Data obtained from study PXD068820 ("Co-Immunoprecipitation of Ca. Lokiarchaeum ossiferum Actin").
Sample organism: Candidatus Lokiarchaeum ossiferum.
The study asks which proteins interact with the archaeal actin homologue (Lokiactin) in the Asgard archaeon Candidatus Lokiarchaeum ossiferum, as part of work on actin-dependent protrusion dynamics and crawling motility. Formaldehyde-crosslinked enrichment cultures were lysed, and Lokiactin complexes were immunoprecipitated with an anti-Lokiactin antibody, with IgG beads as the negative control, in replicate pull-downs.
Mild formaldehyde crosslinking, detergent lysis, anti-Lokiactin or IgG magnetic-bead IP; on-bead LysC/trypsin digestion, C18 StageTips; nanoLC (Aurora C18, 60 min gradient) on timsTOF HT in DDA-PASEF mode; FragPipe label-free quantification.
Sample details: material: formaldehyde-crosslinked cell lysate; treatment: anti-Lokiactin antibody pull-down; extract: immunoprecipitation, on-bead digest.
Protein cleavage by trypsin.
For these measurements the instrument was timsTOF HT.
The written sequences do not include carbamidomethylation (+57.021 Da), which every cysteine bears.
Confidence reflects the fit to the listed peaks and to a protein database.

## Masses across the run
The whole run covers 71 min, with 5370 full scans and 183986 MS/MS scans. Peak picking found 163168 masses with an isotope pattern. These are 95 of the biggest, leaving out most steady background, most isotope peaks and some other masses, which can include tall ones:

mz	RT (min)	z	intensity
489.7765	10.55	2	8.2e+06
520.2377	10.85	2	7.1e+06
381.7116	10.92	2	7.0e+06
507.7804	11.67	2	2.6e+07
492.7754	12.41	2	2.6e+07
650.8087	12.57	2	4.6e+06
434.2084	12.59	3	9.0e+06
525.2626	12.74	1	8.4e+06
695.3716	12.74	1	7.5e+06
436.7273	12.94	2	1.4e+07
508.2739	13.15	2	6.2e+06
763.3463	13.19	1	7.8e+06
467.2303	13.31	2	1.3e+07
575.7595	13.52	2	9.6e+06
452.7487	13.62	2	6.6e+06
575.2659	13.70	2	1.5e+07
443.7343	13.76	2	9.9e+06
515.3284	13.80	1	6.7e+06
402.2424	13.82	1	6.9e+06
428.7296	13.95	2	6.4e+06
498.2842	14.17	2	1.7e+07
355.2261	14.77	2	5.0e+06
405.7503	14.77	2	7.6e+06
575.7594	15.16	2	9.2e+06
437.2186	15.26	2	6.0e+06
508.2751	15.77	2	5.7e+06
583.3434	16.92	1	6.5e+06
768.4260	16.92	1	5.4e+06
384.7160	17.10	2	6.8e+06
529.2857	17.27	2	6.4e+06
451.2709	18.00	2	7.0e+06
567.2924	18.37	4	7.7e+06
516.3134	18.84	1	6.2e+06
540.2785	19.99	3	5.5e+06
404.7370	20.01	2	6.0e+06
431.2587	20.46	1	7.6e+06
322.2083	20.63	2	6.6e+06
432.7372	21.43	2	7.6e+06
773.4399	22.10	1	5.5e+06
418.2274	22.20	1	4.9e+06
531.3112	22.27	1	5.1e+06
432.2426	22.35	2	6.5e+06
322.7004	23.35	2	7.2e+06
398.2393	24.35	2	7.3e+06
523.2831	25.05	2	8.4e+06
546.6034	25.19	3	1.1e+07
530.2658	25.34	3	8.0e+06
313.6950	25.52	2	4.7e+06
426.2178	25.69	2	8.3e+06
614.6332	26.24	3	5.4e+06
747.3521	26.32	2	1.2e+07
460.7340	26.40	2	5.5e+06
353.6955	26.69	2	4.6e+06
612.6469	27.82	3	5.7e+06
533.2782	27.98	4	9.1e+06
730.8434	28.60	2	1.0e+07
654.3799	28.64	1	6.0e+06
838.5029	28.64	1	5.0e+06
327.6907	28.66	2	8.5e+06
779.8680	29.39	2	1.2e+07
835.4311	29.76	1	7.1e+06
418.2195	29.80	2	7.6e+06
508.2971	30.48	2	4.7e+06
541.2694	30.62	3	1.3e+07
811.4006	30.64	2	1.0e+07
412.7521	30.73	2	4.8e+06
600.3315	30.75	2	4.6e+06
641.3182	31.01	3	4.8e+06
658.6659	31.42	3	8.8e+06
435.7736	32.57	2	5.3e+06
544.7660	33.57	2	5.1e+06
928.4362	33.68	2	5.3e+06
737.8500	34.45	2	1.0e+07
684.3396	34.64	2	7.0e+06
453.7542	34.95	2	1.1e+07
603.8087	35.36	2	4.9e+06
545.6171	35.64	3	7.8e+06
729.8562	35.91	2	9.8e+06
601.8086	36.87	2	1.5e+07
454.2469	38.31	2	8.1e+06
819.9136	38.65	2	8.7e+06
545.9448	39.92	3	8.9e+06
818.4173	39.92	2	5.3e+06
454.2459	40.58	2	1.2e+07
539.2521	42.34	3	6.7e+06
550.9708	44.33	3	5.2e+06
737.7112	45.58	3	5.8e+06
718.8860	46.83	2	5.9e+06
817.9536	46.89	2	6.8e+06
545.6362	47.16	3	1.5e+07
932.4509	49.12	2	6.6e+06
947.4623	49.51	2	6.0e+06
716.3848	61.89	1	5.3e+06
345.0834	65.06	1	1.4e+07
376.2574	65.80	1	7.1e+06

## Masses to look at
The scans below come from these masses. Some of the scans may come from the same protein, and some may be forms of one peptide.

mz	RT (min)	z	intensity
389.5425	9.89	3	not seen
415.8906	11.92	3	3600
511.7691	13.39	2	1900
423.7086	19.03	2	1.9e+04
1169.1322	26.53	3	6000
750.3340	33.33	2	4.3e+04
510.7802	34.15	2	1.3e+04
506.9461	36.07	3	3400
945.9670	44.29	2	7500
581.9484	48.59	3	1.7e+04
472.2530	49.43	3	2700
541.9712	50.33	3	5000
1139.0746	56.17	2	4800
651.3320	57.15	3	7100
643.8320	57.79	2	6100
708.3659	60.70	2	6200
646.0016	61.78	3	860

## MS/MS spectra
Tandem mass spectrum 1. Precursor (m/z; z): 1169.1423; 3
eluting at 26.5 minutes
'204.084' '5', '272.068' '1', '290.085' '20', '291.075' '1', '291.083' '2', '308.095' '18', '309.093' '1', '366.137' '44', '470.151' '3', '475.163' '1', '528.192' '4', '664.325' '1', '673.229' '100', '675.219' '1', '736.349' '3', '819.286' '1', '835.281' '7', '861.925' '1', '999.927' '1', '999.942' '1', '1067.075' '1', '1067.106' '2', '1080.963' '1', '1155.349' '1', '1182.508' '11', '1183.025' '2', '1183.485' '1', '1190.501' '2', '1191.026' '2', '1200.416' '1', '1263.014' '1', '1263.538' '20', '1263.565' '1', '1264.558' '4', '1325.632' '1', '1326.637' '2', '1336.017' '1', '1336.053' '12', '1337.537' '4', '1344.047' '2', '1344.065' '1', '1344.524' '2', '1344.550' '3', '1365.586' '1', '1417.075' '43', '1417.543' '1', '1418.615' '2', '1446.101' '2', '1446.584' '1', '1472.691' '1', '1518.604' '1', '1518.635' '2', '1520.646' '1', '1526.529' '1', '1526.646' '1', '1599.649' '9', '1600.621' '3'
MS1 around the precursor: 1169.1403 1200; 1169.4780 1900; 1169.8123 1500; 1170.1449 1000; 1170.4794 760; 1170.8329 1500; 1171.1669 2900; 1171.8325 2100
Leading candidate: no confident match

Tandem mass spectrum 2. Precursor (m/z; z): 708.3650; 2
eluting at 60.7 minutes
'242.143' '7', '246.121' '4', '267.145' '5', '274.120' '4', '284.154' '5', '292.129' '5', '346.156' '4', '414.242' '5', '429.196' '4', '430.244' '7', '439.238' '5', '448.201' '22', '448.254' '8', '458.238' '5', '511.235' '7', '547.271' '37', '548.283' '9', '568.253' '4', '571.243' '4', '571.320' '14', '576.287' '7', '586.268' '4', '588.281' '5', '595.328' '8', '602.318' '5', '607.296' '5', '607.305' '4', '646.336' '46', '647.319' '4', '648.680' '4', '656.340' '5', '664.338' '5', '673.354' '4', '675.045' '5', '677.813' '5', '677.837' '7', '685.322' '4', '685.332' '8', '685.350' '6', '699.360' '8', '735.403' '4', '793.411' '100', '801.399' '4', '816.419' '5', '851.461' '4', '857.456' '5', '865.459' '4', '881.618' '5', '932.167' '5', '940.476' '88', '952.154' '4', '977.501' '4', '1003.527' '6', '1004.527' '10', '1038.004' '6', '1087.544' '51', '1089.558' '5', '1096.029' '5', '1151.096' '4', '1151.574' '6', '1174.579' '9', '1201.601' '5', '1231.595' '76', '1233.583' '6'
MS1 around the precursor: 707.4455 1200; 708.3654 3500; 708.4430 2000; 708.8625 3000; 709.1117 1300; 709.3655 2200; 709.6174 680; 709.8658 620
Leading candidate: ALGSFFFVVDDAK (prob. 99%)
Protein: Uncharacterized protein (NEF87_001843, A0ABY6HQE2)
Ions assigned: internal GSF-H2O 274.120; internal GSF 292.129; internal VVDD 429.196; y4 448.201; b5-H2O 458.238; y5 547.271; y11-H2O 2+ 607.296; y6 646.336; y12-NH3 2+ 664.338; precursor-H2O 2+ 699.360; y7 793.411; y8 940.476; y9 1087.544; y10 1174.579; y11 1231.595

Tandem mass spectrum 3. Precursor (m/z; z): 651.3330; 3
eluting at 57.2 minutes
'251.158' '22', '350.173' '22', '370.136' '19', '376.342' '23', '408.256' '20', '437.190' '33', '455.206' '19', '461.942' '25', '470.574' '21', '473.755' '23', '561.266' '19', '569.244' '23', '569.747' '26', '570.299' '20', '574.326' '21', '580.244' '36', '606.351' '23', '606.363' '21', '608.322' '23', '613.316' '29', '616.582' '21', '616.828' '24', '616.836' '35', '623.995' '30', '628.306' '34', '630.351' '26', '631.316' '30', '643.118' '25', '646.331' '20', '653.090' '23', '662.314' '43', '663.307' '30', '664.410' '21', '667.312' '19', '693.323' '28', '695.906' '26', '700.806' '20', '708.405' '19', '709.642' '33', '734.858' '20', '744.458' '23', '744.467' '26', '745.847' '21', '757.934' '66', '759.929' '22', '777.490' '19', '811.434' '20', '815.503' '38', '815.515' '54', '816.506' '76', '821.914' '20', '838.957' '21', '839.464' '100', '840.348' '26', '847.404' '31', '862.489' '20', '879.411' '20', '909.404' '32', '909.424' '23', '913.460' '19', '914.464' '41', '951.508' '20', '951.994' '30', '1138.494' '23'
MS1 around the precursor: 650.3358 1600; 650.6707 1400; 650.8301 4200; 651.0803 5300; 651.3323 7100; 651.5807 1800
Leading candidate: FKIELLAPMSEIEEM[Oxidation]R (prob. 90%)
Protein: LURP-one-related family protein (NEF87_001768, A0ABY6HQ68)
Ions assigned: b7 2+ 408.256; y7 2+ 455.206; y9 2+ 569.244; y9 2+ iso1 569.747; y4 580.244; b11 2+ 630.351; y5 693.323; b6 744.467; b7 815.503; y7 909.404

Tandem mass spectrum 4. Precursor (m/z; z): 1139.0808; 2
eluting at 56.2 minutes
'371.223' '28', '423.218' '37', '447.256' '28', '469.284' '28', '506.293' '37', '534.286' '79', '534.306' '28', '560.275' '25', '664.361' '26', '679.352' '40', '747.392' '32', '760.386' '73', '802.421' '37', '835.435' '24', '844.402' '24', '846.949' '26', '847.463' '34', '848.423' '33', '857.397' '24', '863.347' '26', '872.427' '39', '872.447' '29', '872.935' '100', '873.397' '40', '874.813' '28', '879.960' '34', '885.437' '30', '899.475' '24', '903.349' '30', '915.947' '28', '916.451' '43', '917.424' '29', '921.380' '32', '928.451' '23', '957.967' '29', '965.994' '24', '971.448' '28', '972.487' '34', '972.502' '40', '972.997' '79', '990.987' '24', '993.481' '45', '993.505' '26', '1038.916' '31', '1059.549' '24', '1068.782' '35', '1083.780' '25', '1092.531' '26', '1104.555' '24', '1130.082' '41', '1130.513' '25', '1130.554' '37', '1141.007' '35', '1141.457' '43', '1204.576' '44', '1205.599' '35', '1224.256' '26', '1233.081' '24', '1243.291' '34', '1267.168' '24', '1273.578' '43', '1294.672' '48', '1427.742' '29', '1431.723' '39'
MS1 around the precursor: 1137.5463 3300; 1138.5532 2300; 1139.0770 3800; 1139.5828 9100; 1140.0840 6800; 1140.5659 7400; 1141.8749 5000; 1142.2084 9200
Leading candidate: AVYLSPESPQIEIGDNEFLR (prob. 90%)
Protein: Uncharacterized protein (NEF87_001843, A0ABY6HQE2)
Ions assigned: b4 447.256; a5 506.293; b5 534.286; b7 760.386; y15 2+ 872.427; y16 2+ 915.947; y16 2+ iso1 916.451; y17 2+ 972.487; y9 1092.531; precursor-NH3 2+ 1130.554; y10 1205.599; b13 1427.742

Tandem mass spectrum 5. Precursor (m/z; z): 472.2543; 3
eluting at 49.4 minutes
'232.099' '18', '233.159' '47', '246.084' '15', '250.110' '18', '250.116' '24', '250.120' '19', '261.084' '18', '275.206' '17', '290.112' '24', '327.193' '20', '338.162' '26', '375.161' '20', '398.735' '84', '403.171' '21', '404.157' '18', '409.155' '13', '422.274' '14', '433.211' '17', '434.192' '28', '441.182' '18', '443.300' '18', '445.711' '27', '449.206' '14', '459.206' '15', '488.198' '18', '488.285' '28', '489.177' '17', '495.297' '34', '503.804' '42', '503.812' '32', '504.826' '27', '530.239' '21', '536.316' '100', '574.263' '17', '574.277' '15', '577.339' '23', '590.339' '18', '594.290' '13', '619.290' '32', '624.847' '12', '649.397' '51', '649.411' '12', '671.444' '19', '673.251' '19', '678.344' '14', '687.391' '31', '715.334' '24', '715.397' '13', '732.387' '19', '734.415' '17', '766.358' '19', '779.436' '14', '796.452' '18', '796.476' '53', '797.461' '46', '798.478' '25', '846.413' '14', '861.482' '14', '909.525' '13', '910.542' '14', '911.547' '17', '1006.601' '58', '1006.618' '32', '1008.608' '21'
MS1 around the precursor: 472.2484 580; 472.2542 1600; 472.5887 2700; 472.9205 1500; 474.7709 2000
Leading candidate: MNYPLFINFKK (prob. 99%)
Protein: LURP-one-related family protein (NEF87_001768, A0ABY6HQ68)
Ions assigned: y2 275.206; y6 2+ 398.735; b3 409.155; y3 422.274; b4-H2O 488.198; internal LFIN 488.285; b4-NH3 489.177; y8-NH3 2+ 495.297; y8 2+ 503.804; y4 536.316; b5 619.290; y5 649.397; b6 766.358; y6-NH3 779.436; y6 796.476; y8 1006.601

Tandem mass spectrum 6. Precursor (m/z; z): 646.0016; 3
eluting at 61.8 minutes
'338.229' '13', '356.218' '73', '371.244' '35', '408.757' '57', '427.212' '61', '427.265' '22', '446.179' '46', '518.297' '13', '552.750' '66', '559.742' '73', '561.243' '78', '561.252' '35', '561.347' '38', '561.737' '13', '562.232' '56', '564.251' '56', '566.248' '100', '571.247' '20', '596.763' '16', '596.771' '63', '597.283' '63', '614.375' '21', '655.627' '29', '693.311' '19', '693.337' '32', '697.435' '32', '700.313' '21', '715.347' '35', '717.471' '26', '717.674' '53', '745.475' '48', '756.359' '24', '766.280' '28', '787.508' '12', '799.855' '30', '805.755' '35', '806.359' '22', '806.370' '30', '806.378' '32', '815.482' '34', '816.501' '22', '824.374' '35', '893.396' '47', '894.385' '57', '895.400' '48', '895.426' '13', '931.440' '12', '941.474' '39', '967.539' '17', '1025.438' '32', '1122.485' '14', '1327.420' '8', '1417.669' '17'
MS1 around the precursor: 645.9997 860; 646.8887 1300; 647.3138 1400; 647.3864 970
Leading candidate: FKIELLAPMSEIEEMR (prob. 90%)
Protein: LURP-one-related family protein (NEF87_001768, A0ABY6HQ68)
Ions assigned: b3-H2O 371.244; b4 518.297; y9 2+ 561.252; y10 2+ 596.771; y6 806.370; y7 893.396

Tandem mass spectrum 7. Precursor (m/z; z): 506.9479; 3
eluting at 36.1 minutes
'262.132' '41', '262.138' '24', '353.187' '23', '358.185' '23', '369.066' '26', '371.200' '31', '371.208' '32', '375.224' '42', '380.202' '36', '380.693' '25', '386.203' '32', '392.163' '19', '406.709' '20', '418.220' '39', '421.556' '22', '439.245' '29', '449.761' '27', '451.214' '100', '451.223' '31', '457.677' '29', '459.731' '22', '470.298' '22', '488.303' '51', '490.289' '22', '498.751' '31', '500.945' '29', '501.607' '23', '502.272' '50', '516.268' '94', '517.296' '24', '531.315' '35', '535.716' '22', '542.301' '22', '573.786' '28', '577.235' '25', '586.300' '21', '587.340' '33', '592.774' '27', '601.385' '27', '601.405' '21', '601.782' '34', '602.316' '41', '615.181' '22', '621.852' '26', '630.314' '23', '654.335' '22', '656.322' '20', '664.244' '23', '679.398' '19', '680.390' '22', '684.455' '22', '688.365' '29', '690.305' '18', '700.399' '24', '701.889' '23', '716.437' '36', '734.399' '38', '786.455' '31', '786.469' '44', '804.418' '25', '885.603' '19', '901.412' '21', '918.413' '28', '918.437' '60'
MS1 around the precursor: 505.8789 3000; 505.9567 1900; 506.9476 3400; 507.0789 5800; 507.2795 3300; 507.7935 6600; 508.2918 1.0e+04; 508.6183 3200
Leading candidate: RGKFDEANILLDK (prob. 90%)
Protein: Uncharacterized protein (NEF87_001843, A0ABY6HQE2)
Ions assigned: y2 262.138; b6-H2O 2+ 358.185; y3 375.224; b8-NH3 2+ 451.214; b8 2+ 459.731; y4-H2O 470.298; y4 488.303; precursor-H2O 3+ 500.945; b9 2+ 516.268; b5-H2O 586.300; y5 601.385; y7 786.469; b8-NH3 901.412; b8 918.437

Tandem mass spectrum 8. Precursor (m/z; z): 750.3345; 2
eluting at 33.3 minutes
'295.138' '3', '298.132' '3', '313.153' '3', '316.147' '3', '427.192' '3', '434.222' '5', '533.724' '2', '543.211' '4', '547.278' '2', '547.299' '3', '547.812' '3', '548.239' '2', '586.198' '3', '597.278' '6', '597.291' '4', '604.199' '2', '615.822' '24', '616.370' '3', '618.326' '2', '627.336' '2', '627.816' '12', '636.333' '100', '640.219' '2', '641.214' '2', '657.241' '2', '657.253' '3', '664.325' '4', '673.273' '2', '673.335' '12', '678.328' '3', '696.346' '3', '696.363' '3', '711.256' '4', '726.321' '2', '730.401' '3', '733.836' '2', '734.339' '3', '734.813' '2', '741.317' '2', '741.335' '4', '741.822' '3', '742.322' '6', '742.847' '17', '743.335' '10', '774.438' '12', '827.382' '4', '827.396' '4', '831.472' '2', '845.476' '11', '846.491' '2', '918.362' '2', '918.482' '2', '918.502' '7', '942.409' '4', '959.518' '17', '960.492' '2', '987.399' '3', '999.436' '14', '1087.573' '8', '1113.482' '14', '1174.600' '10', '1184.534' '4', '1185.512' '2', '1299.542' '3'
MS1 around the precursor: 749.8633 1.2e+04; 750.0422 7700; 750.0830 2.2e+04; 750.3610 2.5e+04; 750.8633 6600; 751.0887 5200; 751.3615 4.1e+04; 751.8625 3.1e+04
Leading candidate: VTDANGDMVCYVR (prob. 99%)
Protein: LURP-one-related family protein (NEF87_001768, A0ABY6HQ68)
Ions assigned: b3 316.147; y9-H2O 2+ 548.239; y4 597.278; b7 673.273; y5 696.346; precursor-H2O 2+ 741.335; precursor-NH3 2+ 741.822; y6 827.396; y7 942.409; y8 999.436; y9 1113.482; y10 1184.534; y11 1299.542

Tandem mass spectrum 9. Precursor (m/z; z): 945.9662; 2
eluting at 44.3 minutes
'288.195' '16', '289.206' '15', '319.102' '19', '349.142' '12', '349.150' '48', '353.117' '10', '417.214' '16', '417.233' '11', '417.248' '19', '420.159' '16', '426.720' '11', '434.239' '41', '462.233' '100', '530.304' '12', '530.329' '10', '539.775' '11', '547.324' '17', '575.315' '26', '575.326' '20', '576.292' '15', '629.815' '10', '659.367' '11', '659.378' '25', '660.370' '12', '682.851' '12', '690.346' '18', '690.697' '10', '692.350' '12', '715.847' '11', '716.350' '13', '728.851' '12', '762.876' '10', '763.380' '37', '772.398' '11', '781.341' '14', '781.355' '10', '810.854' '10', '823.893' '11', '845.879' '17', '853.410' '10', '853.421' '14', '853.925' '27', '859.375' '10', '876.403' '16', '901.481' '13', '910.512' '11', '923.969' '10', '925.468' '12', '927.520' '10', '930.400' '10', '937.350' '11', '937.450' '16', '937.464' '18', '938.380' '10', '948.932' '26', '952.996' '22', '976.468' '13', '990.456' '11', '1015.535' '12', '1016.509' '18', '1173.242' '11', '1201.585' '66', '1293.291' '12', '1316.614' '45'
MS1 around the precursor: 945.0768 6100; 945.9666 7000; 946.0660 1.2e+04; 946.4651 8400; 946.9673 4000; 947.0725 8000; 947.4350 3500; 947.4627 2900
Leading candidate: ANYLIDGENNQELELR (prob. 99%)
Protein: LURP-one-related family protein (NEF87_001768, A0ABY6HQ68)
Ions assigned: b3 349.150; y3 417.248; a4 434.239; b4 462.233; y4 530.329; a5 547.324; b5 575.315; y5 659.378; b6 690.346; y13-H2O 2+ 762.876; y13-NH3 2+ 763.380; y14 2+ 853.421; y14 2+ iso1 853.925; b8-NH3 859.375; b8 876.403; y7 901.481; precursor-NH3 2+ 937.450; b9 990.456; y8 1015.535; y10 1201.585; y11 1316.614

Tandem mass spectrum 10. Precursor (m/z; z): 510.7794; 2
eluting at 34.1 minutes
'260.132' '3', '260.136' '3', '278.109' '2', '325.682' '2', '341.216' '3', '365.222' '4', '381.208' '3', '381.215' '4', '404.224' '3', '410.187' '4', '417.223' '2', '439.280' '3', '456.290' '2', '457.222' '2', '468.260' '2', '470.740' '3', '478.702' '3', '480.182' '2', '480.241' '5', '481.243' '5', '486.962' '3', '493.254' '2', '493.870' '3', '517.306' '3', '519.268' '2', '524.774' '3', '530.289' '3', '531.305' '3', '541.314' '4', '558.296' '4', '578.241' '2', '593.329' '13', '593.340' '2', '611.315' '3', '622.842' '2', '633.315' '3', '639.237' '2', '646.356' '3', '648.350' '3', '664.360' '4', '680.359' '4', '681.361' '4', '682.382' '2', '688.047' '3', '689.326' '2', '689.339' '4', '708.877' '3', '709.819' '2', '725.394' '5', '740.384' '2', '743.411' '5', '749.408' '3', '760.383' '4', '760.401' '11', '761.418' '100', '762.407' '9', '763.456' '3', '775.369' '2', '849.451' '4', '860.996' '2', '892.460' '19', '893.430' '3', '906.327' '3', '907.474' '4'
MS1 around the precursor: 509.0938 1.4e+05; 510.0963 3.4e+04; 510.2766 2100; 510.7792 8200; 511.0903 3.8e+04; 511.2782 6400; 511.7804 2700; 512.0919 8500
Leading candidate: KMPALFEGK (prob. 80%)
Protein: LURP-one-related family protein (NEF87_001768, A0ABY6HQ68), if the peptide is right
Ions assigned: y7 2+ 381.215; y4 480.241; b5 541.314; y5 593.329; y6-H2O 646.356; y6 664.360; y7-H2O 743.411; y7 761.418; y8 892.460

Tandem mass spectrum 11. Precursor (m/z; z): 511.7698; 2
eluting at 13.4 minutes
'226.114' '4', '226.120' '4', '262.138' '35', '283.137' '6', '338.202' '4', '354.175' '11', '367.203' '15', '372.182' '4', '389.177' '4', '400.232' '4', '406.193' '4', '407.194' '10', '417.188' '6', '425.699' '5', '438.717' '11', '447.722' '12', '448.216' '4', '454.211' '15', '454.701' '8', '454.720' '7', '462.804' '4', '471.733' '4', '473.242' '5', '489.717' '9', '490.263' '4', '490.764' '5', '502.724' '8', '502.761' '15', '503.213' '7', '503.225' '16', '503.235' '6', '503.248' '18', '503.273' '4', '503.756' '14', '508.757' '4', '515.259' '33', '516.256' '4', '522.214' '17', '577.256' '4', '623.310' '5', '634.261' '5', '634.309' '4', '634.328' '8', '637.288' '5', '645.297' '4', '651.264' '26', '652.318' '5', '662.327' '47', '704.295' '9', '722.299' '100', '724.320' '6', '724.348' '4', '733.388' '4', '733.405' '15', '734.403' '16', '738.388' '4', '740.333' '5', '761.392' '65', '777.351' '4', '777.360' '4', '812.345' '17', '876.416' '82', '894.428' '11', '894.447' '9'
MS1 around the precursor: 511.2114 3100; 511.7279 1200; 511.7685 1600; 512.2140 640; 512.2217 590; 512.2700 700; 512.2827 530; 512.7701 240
Leading candidate: KRDDFVDK (prob. 98%)
Protein: Uncharacterized protein (NEF87_001843, A0ABY6HQE2)
Ions assigned: y2 262.138; b3 400.232; b7 2+ 438.717; y7 2+ 447.722; y4-H2O 490.263; precursor-H2O 2+ 502.761; precursor-NH3 2+ 503.248; b4 515.259; y5 623.310; a5 634.328; b5-NH3 645.297; b5 662.327; a6 733.405; b6 761.392; b7 876.416; y7 894.428

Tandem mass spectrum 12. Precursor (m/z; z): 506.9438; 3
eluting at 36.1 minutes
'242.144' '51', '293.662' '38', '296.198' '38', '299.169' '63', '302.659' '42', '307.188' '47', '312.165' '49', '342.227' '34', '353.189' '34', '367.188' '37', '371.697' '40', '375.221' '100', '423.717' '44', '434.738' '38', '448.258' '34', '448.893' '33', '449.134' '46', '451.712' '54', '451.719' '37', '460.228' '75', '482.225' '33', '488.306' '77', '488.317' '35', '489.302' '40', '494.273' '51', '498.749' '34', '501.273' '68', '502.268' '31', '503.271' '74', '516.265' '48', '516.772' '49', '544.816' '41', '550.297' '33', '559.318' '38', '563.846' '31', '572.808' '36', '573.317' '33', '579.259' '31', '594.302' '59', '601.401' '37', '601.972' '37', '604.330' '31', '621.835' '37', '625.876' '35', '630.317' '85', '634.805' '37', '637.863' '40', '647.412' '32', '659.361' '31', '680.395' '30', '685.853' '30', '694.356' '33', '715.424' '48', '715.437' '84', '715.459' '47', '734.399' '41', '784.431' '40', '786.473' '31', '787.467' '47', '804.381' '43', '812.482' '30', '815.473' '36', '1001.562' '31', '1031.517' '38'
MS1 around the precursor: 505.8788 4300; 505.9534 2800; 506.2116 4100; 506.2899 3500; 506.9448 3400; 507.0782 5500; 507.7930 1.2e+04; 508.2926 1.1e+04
The same precursor as scan 7 and at about the same time. The peaks in common include that scan's b9 2+, y3, y4 and y7.
Leading candidate: RGKFDEANILLDK (prob. 99%)
Protein: Uncharacterized protein (NEF87_001843, A0ABY6HQE2)
Ions assigned: b5-H2O 2+ 293.662; b5 2+ 302.659; b3 342.227; b6 2+ 367.188; y3 375.221; y4 488.306; b4 489.302; precursor-NH3 3+ 501.273; b9 2+ 516.265; b10 2+ 572.808; y5 601.401; b5 604.330; y6 715.437; y7 786.473; b9 1031.517

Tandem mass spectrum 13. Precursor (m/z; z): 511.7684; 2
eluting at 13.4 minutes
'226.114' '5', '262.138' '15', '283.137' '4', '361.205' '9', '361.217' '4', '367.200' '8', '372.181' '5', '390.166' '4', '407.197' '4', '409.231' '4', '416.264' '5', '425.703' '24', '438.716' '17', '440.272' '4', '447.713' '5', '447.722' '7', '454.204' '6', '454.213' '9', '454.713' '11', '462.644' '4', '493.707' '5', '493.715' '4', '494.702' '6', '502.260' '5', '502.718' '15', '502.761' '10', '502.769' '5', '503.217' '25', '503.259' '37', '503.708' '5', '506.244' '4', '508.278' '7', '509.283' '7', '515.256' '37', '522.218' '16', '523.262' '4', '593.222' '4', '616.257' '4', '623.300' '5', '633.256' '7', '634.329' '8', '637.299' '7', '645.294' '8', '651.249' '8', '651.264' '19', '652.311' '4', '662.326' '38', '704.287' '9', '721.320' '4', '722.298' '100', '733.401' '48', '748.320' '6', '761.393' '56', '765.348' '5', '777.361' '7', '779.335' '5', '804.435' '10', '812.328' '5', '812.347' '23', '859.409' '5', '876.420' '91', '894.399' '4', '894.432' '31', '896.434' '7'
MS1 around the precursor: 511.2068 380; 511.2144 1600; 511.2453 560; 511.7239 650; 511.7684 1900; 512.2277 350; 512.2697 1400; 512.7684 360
The same precursor as scan 11 and at about the same time. Shared peaks include that scan's b5, b6, b7, b7 2+, y2, y5, y7 and y7 2+.
Leading candidate: KRDDFVDK (prob. 99%)
Protein: Uncharacterized protein (NEF87_001843, A0ABY6HQE2)
Ions assigned: y2 262.138; y3 361.205; b7 2+ 438.716; y7 2+ 447.722; precursor-H2O 2+ 502.761; precursor-NH3 2+ 503.259; y4 508.278; b4 515.256; y5 623.300; a5 634.329; b5-NH3 645.294; b5 662.326; a6 733.401; b6 761.393; b7-NH3 859.409; b7 876.420; y7 894.432

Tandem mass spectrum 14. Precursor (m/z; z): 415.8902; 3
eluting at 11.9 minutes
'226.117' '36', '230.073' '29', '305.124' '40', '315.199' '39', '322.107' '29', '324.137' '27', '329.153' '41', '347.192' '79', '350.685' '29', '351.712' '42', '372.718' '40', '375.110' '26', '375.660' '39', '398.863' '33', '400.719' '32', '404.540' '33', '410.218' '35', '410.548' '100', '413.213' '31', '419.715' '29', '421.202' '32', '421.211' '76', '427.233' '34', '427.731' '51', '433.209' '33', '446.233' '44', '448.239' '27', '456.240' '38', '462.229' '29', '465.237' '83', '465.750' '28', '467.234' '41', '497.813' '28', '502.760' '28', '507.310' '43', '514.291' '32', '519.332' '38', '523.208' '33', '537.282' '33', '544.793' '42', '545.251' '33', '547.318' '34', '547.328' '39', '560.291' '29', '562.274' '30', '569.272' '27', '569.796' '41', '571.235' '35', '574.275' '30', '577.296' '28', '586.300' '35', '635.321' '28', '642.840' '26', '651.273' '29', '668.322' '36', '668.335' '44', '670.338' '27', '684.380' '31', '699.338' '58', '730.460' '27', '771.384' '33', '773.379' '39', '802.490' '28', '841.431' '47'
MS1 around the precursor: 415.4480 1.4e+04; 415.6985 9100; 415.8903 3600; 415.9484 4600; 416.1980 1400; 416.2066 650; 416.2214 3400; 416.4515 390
Leading candidate: KLYAAHNTAEK (prob. 98%)
Protein: Uncharacterized protein (NEF87_001843, A0ABY6HQE2)
Ions assigned: y3 347.192; precursor-NH3 3+ 410.218; y8 2+ 421.211; y4 448.239; y5-NH3 545.251; b5 547.328; y5 562.274; b6 684.380; y6 699.338; y8 841.431

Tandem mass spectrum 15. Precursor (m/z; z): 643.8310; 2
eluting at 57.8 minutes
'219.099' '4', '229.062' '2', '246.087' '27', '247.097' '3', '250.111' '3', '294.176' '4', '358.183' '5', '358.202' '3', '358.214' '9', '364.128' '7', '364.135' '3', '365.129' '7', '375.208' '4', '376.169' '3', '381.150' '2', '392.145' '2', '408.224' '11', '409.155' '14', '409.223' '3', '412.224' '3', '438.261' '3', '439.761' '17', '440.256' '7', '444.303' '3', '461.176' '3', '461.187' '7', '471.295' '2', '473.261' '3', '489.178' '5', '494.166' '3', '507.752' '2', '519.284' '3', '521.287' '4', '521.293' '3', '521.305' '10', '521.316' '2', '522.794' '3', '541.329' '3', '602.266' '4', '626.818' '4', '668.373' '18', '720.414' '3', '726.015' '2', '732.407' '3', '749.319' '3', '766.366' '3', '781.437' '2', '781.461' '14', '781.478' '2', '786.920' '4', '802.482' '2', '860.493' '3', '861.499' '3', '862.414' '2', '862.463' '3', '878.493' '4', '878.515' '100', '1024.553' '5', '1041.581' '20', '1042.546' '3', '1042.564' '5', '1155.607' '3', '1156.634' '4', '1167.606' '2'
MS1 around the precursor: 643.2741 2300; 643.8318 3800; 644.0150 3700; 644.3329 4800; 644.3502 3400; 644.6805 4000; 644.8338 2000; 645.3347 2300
Against scan 5, this peptide measures about 128.09 Da lighter. Shared peaks include scan 5's b3 and b6. Moved by the same mass: that scan's y3 to 294.176 (y2 here), y4 to 408.224 (y3 here), y5 to 521.305 (y4 here), y6 to 668.373 (y5 here), y8 to 878.515 (y7 here).
Leading candidate: MNYPLFINFK (prob. 99%)
Protein: LURP-one-related family protein (NEF87_001768, A0ABY6HQ68)
Ions assigned: b2-NH3 229.062; b2 246.087; y2 294.176; internal PLF 358.214; y3 408.224; b3 409.155; y7 2+ 439.761; internal PLFI 471.295; b4-NH3 489.178; y8 2+ 521.293; y4 521.305; b5-NH3 602.266; y5 668.373; internal PLFINF 732.407; b6-NH3 749.319; b6 766.366; y6 781.461; y7-NH3 861.499; b7-NH3 862.414; y7 878.515; y8-NH3 1024.553; y8 1041.581; y9 1155.607

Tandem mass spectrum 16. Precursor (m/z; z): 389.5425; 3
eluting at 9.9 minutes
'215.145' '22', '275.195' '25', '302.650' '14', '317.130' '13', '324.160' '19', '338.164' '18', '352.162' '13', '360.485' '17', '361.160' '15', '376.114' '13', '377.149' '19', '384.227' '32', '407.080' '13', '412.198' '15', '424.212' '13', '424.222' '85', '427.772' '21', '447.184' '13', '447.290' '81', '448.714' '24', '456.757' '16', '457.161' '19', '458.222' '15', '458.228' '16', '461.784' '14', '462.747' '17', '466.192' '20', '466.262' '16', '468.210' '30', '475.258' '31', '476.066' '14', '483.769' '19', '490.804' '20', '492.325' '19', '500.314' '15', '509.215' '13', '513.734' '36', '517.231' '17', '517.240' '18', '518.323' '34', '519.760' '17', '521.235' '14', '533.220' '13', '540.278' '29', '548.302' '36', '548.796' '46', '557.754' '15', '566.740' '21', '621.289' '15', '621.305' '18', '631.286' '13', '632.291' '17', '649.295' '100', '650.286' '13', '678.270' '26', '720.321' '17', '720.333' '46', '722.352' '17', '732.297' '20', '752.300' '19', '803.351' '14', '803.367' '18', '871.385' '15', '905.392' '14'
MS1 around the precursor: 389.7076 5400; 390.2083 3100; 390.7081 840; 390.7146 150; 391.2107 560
Leading candidate: AEREYATAKK (prob. 90%)
Protein: Uncharacterized protein (NEF87_001843, A0ABY6HQE2)
Ions assigned: y4-H2O 2+ 215.145; b6-NH3 2+ 352.162; y4 447.290; y8-NH3 2+ 475.258; y8 2+ 483.769; y5-H2O 500.314; y5 518.323; y9 2+ 548.302; b5-H2O 631.286; b5 649.295; b6 720.333; b7-H2O 803.367

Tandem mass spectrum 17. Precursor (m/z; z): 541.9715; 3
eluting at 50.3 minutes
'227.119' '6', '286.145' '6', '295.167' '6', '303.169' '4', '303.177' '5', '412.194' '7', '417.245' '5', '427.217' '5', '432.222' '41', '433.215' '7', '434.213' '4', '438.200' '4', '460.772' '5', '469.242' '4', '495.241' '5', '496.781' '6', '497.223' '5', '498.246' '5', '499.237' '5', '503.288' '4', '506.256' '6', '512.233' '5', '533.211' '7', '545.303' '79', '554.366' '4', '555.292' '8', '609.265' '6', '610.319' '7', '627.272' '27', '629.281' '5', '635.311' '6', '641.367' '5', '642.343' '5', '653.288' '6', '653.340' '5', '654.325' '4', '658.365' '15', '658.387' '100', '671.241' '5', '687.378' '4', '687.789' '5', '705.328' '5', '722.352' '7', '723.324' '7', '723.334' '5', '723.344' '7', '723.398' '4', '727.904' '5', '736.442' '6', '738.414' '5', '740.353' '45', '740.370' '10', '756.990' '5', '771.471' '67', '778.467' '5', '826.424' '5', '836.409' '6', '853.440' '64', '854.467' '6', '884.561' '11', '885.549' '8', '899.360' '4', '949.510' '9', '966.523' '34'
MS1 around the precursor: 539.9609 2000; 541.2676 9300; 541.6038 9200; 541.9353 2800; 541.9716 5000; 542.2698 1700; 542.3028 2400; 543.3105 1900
Leading candidate: DKPNGDLIILIEQR (prob. 99%)
Protein: Uncharacterized protein (NEF87_001843, A0ABY6HQE2)
Ions assigned: y2 303.177; y3 432.222; b4-NH3 438.200; y4 545.303; b6-H2O 609.265; internal PNGDLI 610.319; b6 627.272; y5 658.387; b7-H2O 722.352; b7-NH3 723.334; b7 740.353; y6 771.471; b8-NH3 836.409; b8 853.440; y7 884.561; b9 966.523

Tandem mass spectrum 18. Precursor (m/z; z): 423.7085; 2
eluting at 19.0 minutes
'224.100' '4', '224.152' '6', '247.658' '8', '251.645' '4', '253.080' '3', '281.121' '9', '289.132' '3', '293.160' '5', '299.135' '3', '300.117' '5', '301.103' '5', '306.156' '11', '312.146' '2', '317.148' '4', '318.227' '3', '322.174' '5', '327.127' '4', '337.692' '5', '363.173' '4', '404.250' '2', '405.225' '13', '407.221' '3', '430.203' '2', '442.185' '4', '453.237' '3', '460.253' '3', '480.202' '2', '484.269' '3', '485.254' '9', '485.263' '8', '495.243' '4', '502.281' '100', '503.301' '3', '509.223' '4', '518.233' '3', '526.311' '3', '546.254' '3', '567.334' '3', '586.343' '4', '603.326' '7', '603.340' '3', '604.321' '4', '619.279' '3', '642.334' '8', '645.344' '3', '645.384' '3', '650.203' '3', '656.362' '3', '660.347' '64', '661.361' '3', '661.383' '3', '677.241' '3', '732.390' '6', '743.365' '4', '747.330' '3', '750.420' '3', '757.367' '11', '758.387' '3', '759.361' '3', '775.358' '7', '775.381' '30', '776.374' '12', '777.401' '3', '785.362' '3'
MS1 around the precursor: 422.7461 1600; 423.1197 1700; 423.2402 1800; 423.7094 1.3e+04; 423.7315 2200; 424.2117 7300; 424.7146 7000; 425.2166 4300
Leading candidate: ADGTPVMR (prob. 99%)
Protein: LURP-one-related family protein (NEF87_001768, A0ABY6HQ68)
Ions assigned: y4 2+ 251.645; y2-NH3 289.132; y5-H2O 2+ 293.160; y2 306.156; b4-H2O 327.127; y3 405.225; b5 442.185; y4-H2O 484.269; y4-NH3 485.254; y4 502.281; y5 603.326; y6-H2O 642.334; y6 660.347; y7-H2O 757.367; y7 775.381

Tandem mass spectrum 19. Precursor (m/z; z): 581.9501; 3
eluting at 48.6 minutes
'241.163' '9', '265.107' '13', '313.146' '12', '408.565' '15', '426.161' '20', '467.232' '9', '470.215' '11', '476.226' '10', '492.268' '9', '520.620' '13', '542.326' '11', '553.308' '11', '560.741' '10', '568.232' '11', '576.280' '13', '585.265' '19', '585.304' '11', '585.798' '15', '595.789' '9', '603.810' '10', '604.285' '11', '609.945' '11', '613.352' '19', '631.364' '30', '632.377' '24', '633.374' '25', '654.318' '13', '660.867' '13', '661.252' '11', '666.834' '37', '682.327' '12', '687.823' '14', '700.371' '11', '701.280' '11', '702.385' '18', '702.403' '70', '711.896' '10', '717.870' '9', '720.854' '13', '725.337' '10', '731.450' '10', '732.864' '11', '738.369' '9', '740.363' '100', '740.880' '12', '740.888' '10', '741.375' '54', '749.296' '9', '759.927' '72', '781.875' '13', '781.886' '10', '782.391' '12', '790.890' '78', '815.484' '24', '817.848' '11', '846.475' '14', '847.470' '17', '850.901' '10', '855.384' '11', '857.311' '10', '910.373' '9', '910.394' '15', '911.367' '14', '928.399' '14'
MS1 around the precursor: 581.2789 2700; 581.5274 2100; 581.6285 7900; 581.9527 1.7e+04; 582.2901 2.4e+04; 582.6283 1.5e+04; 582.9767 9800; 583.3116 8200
Leading candidate: YTFYDAHDVPFGAIK (prob. 99%)
Protein: LURP-one-related family protein (NEF87_001768, A0ABY6HQ68)
Ions assigned: y9 2+ 492.268; precursor-NH3 3+ 576.280; y11 2+ 585.304; y6 632.377; y12 2+ 666.834; y7 731.450; y13 2+ 740.363; y14-H2O 2+ 781.886; y14-NH3 2+ 782.391; y14 2+ 790.890; y8 846.475

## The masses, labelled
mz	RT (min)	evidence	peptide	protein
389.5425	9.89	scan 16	AEREYATAKK	Uncharacterized protein (A0ABY6HQE2)
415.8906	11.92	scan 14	KLYAAHNTAEK	Uncharacterized protein (A0ABY6HQE2)
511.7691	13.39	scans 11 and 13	KRDDFVDK	Uncharacterized protein (A0ABY6HQE2)
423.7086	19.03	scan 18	ADGTPVMR	LURP-one-related family protein (A0ABY6HQ68)
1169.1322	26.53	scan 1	not assigned	-
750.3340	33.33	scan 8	VTDANGDMVCYVR	LURP-one-related family protein (A0ABY6HQ68)
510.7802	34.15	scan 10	KMPALFEGK (uncertain)	LURP-one-related family protein (A0ABY6HQ68), if the peptide is right
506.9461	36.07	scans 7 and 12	RGKFDEANILLDK	Uncharacterized protein (A0ABY6HQE2)
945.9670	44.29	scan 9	ANYLIDGENNQELELR	LURP-one-related family protein (A0ABY6HQ68)
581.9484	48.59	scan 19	YTFYDAHDVPFGAIK	LURP-one-related family protein (A0ABY6HQ68)
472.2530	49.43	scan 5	MNYPLFINFKK	LURP-one-related family protein (A0ABY6HQ68)
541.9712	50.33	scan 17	DKPNGDLIILIEQR	Uncharacterized protein (A0ABY6HQE2)
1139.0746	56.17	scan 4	AVYLSPESPQIEIGDNEFLR	Uncharacterized protein (A0ABY6HQE2)
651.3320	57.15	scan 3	FKIELLAPMSEIEEM[Oxidation]R	LURP-one-related family protein (A0ABY6HQ68)
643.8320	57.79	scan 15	MNYPLFINFK	LURP-one-related family protein (A0ABY6HQ68)
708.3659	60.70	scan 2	ALGSFFFVVDDAK	Uncharacterized protein (A0ABY6HQE2)
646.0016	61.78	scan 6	FKIELLAPMSEIEEMR	LURP-one-related family protein (A0ABY6HQ68)

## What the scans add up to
- Scans 2, 4, 7, 11, 12, 13, 14, 16 and 17: 7 peptides of Uncharacterized protein (NEF87_001843, A0ABY6HQE2). These scans cover residues 2-14, 19-38, 105-118, 149-161, 168-178, 188-197 and 227-234 of its 289 residues.
- Scans 3, 5, 6, 8, 9, 15, 18 and 19: 7 peptides of LURP-one-related family protein (NEF87_001768, A0ABY6HQ68). These scans cover residues 1-11, 20-32, 69-83, 93-108, 139-146 and 158-173 of its 189 residues. Scan 10 may belong here too.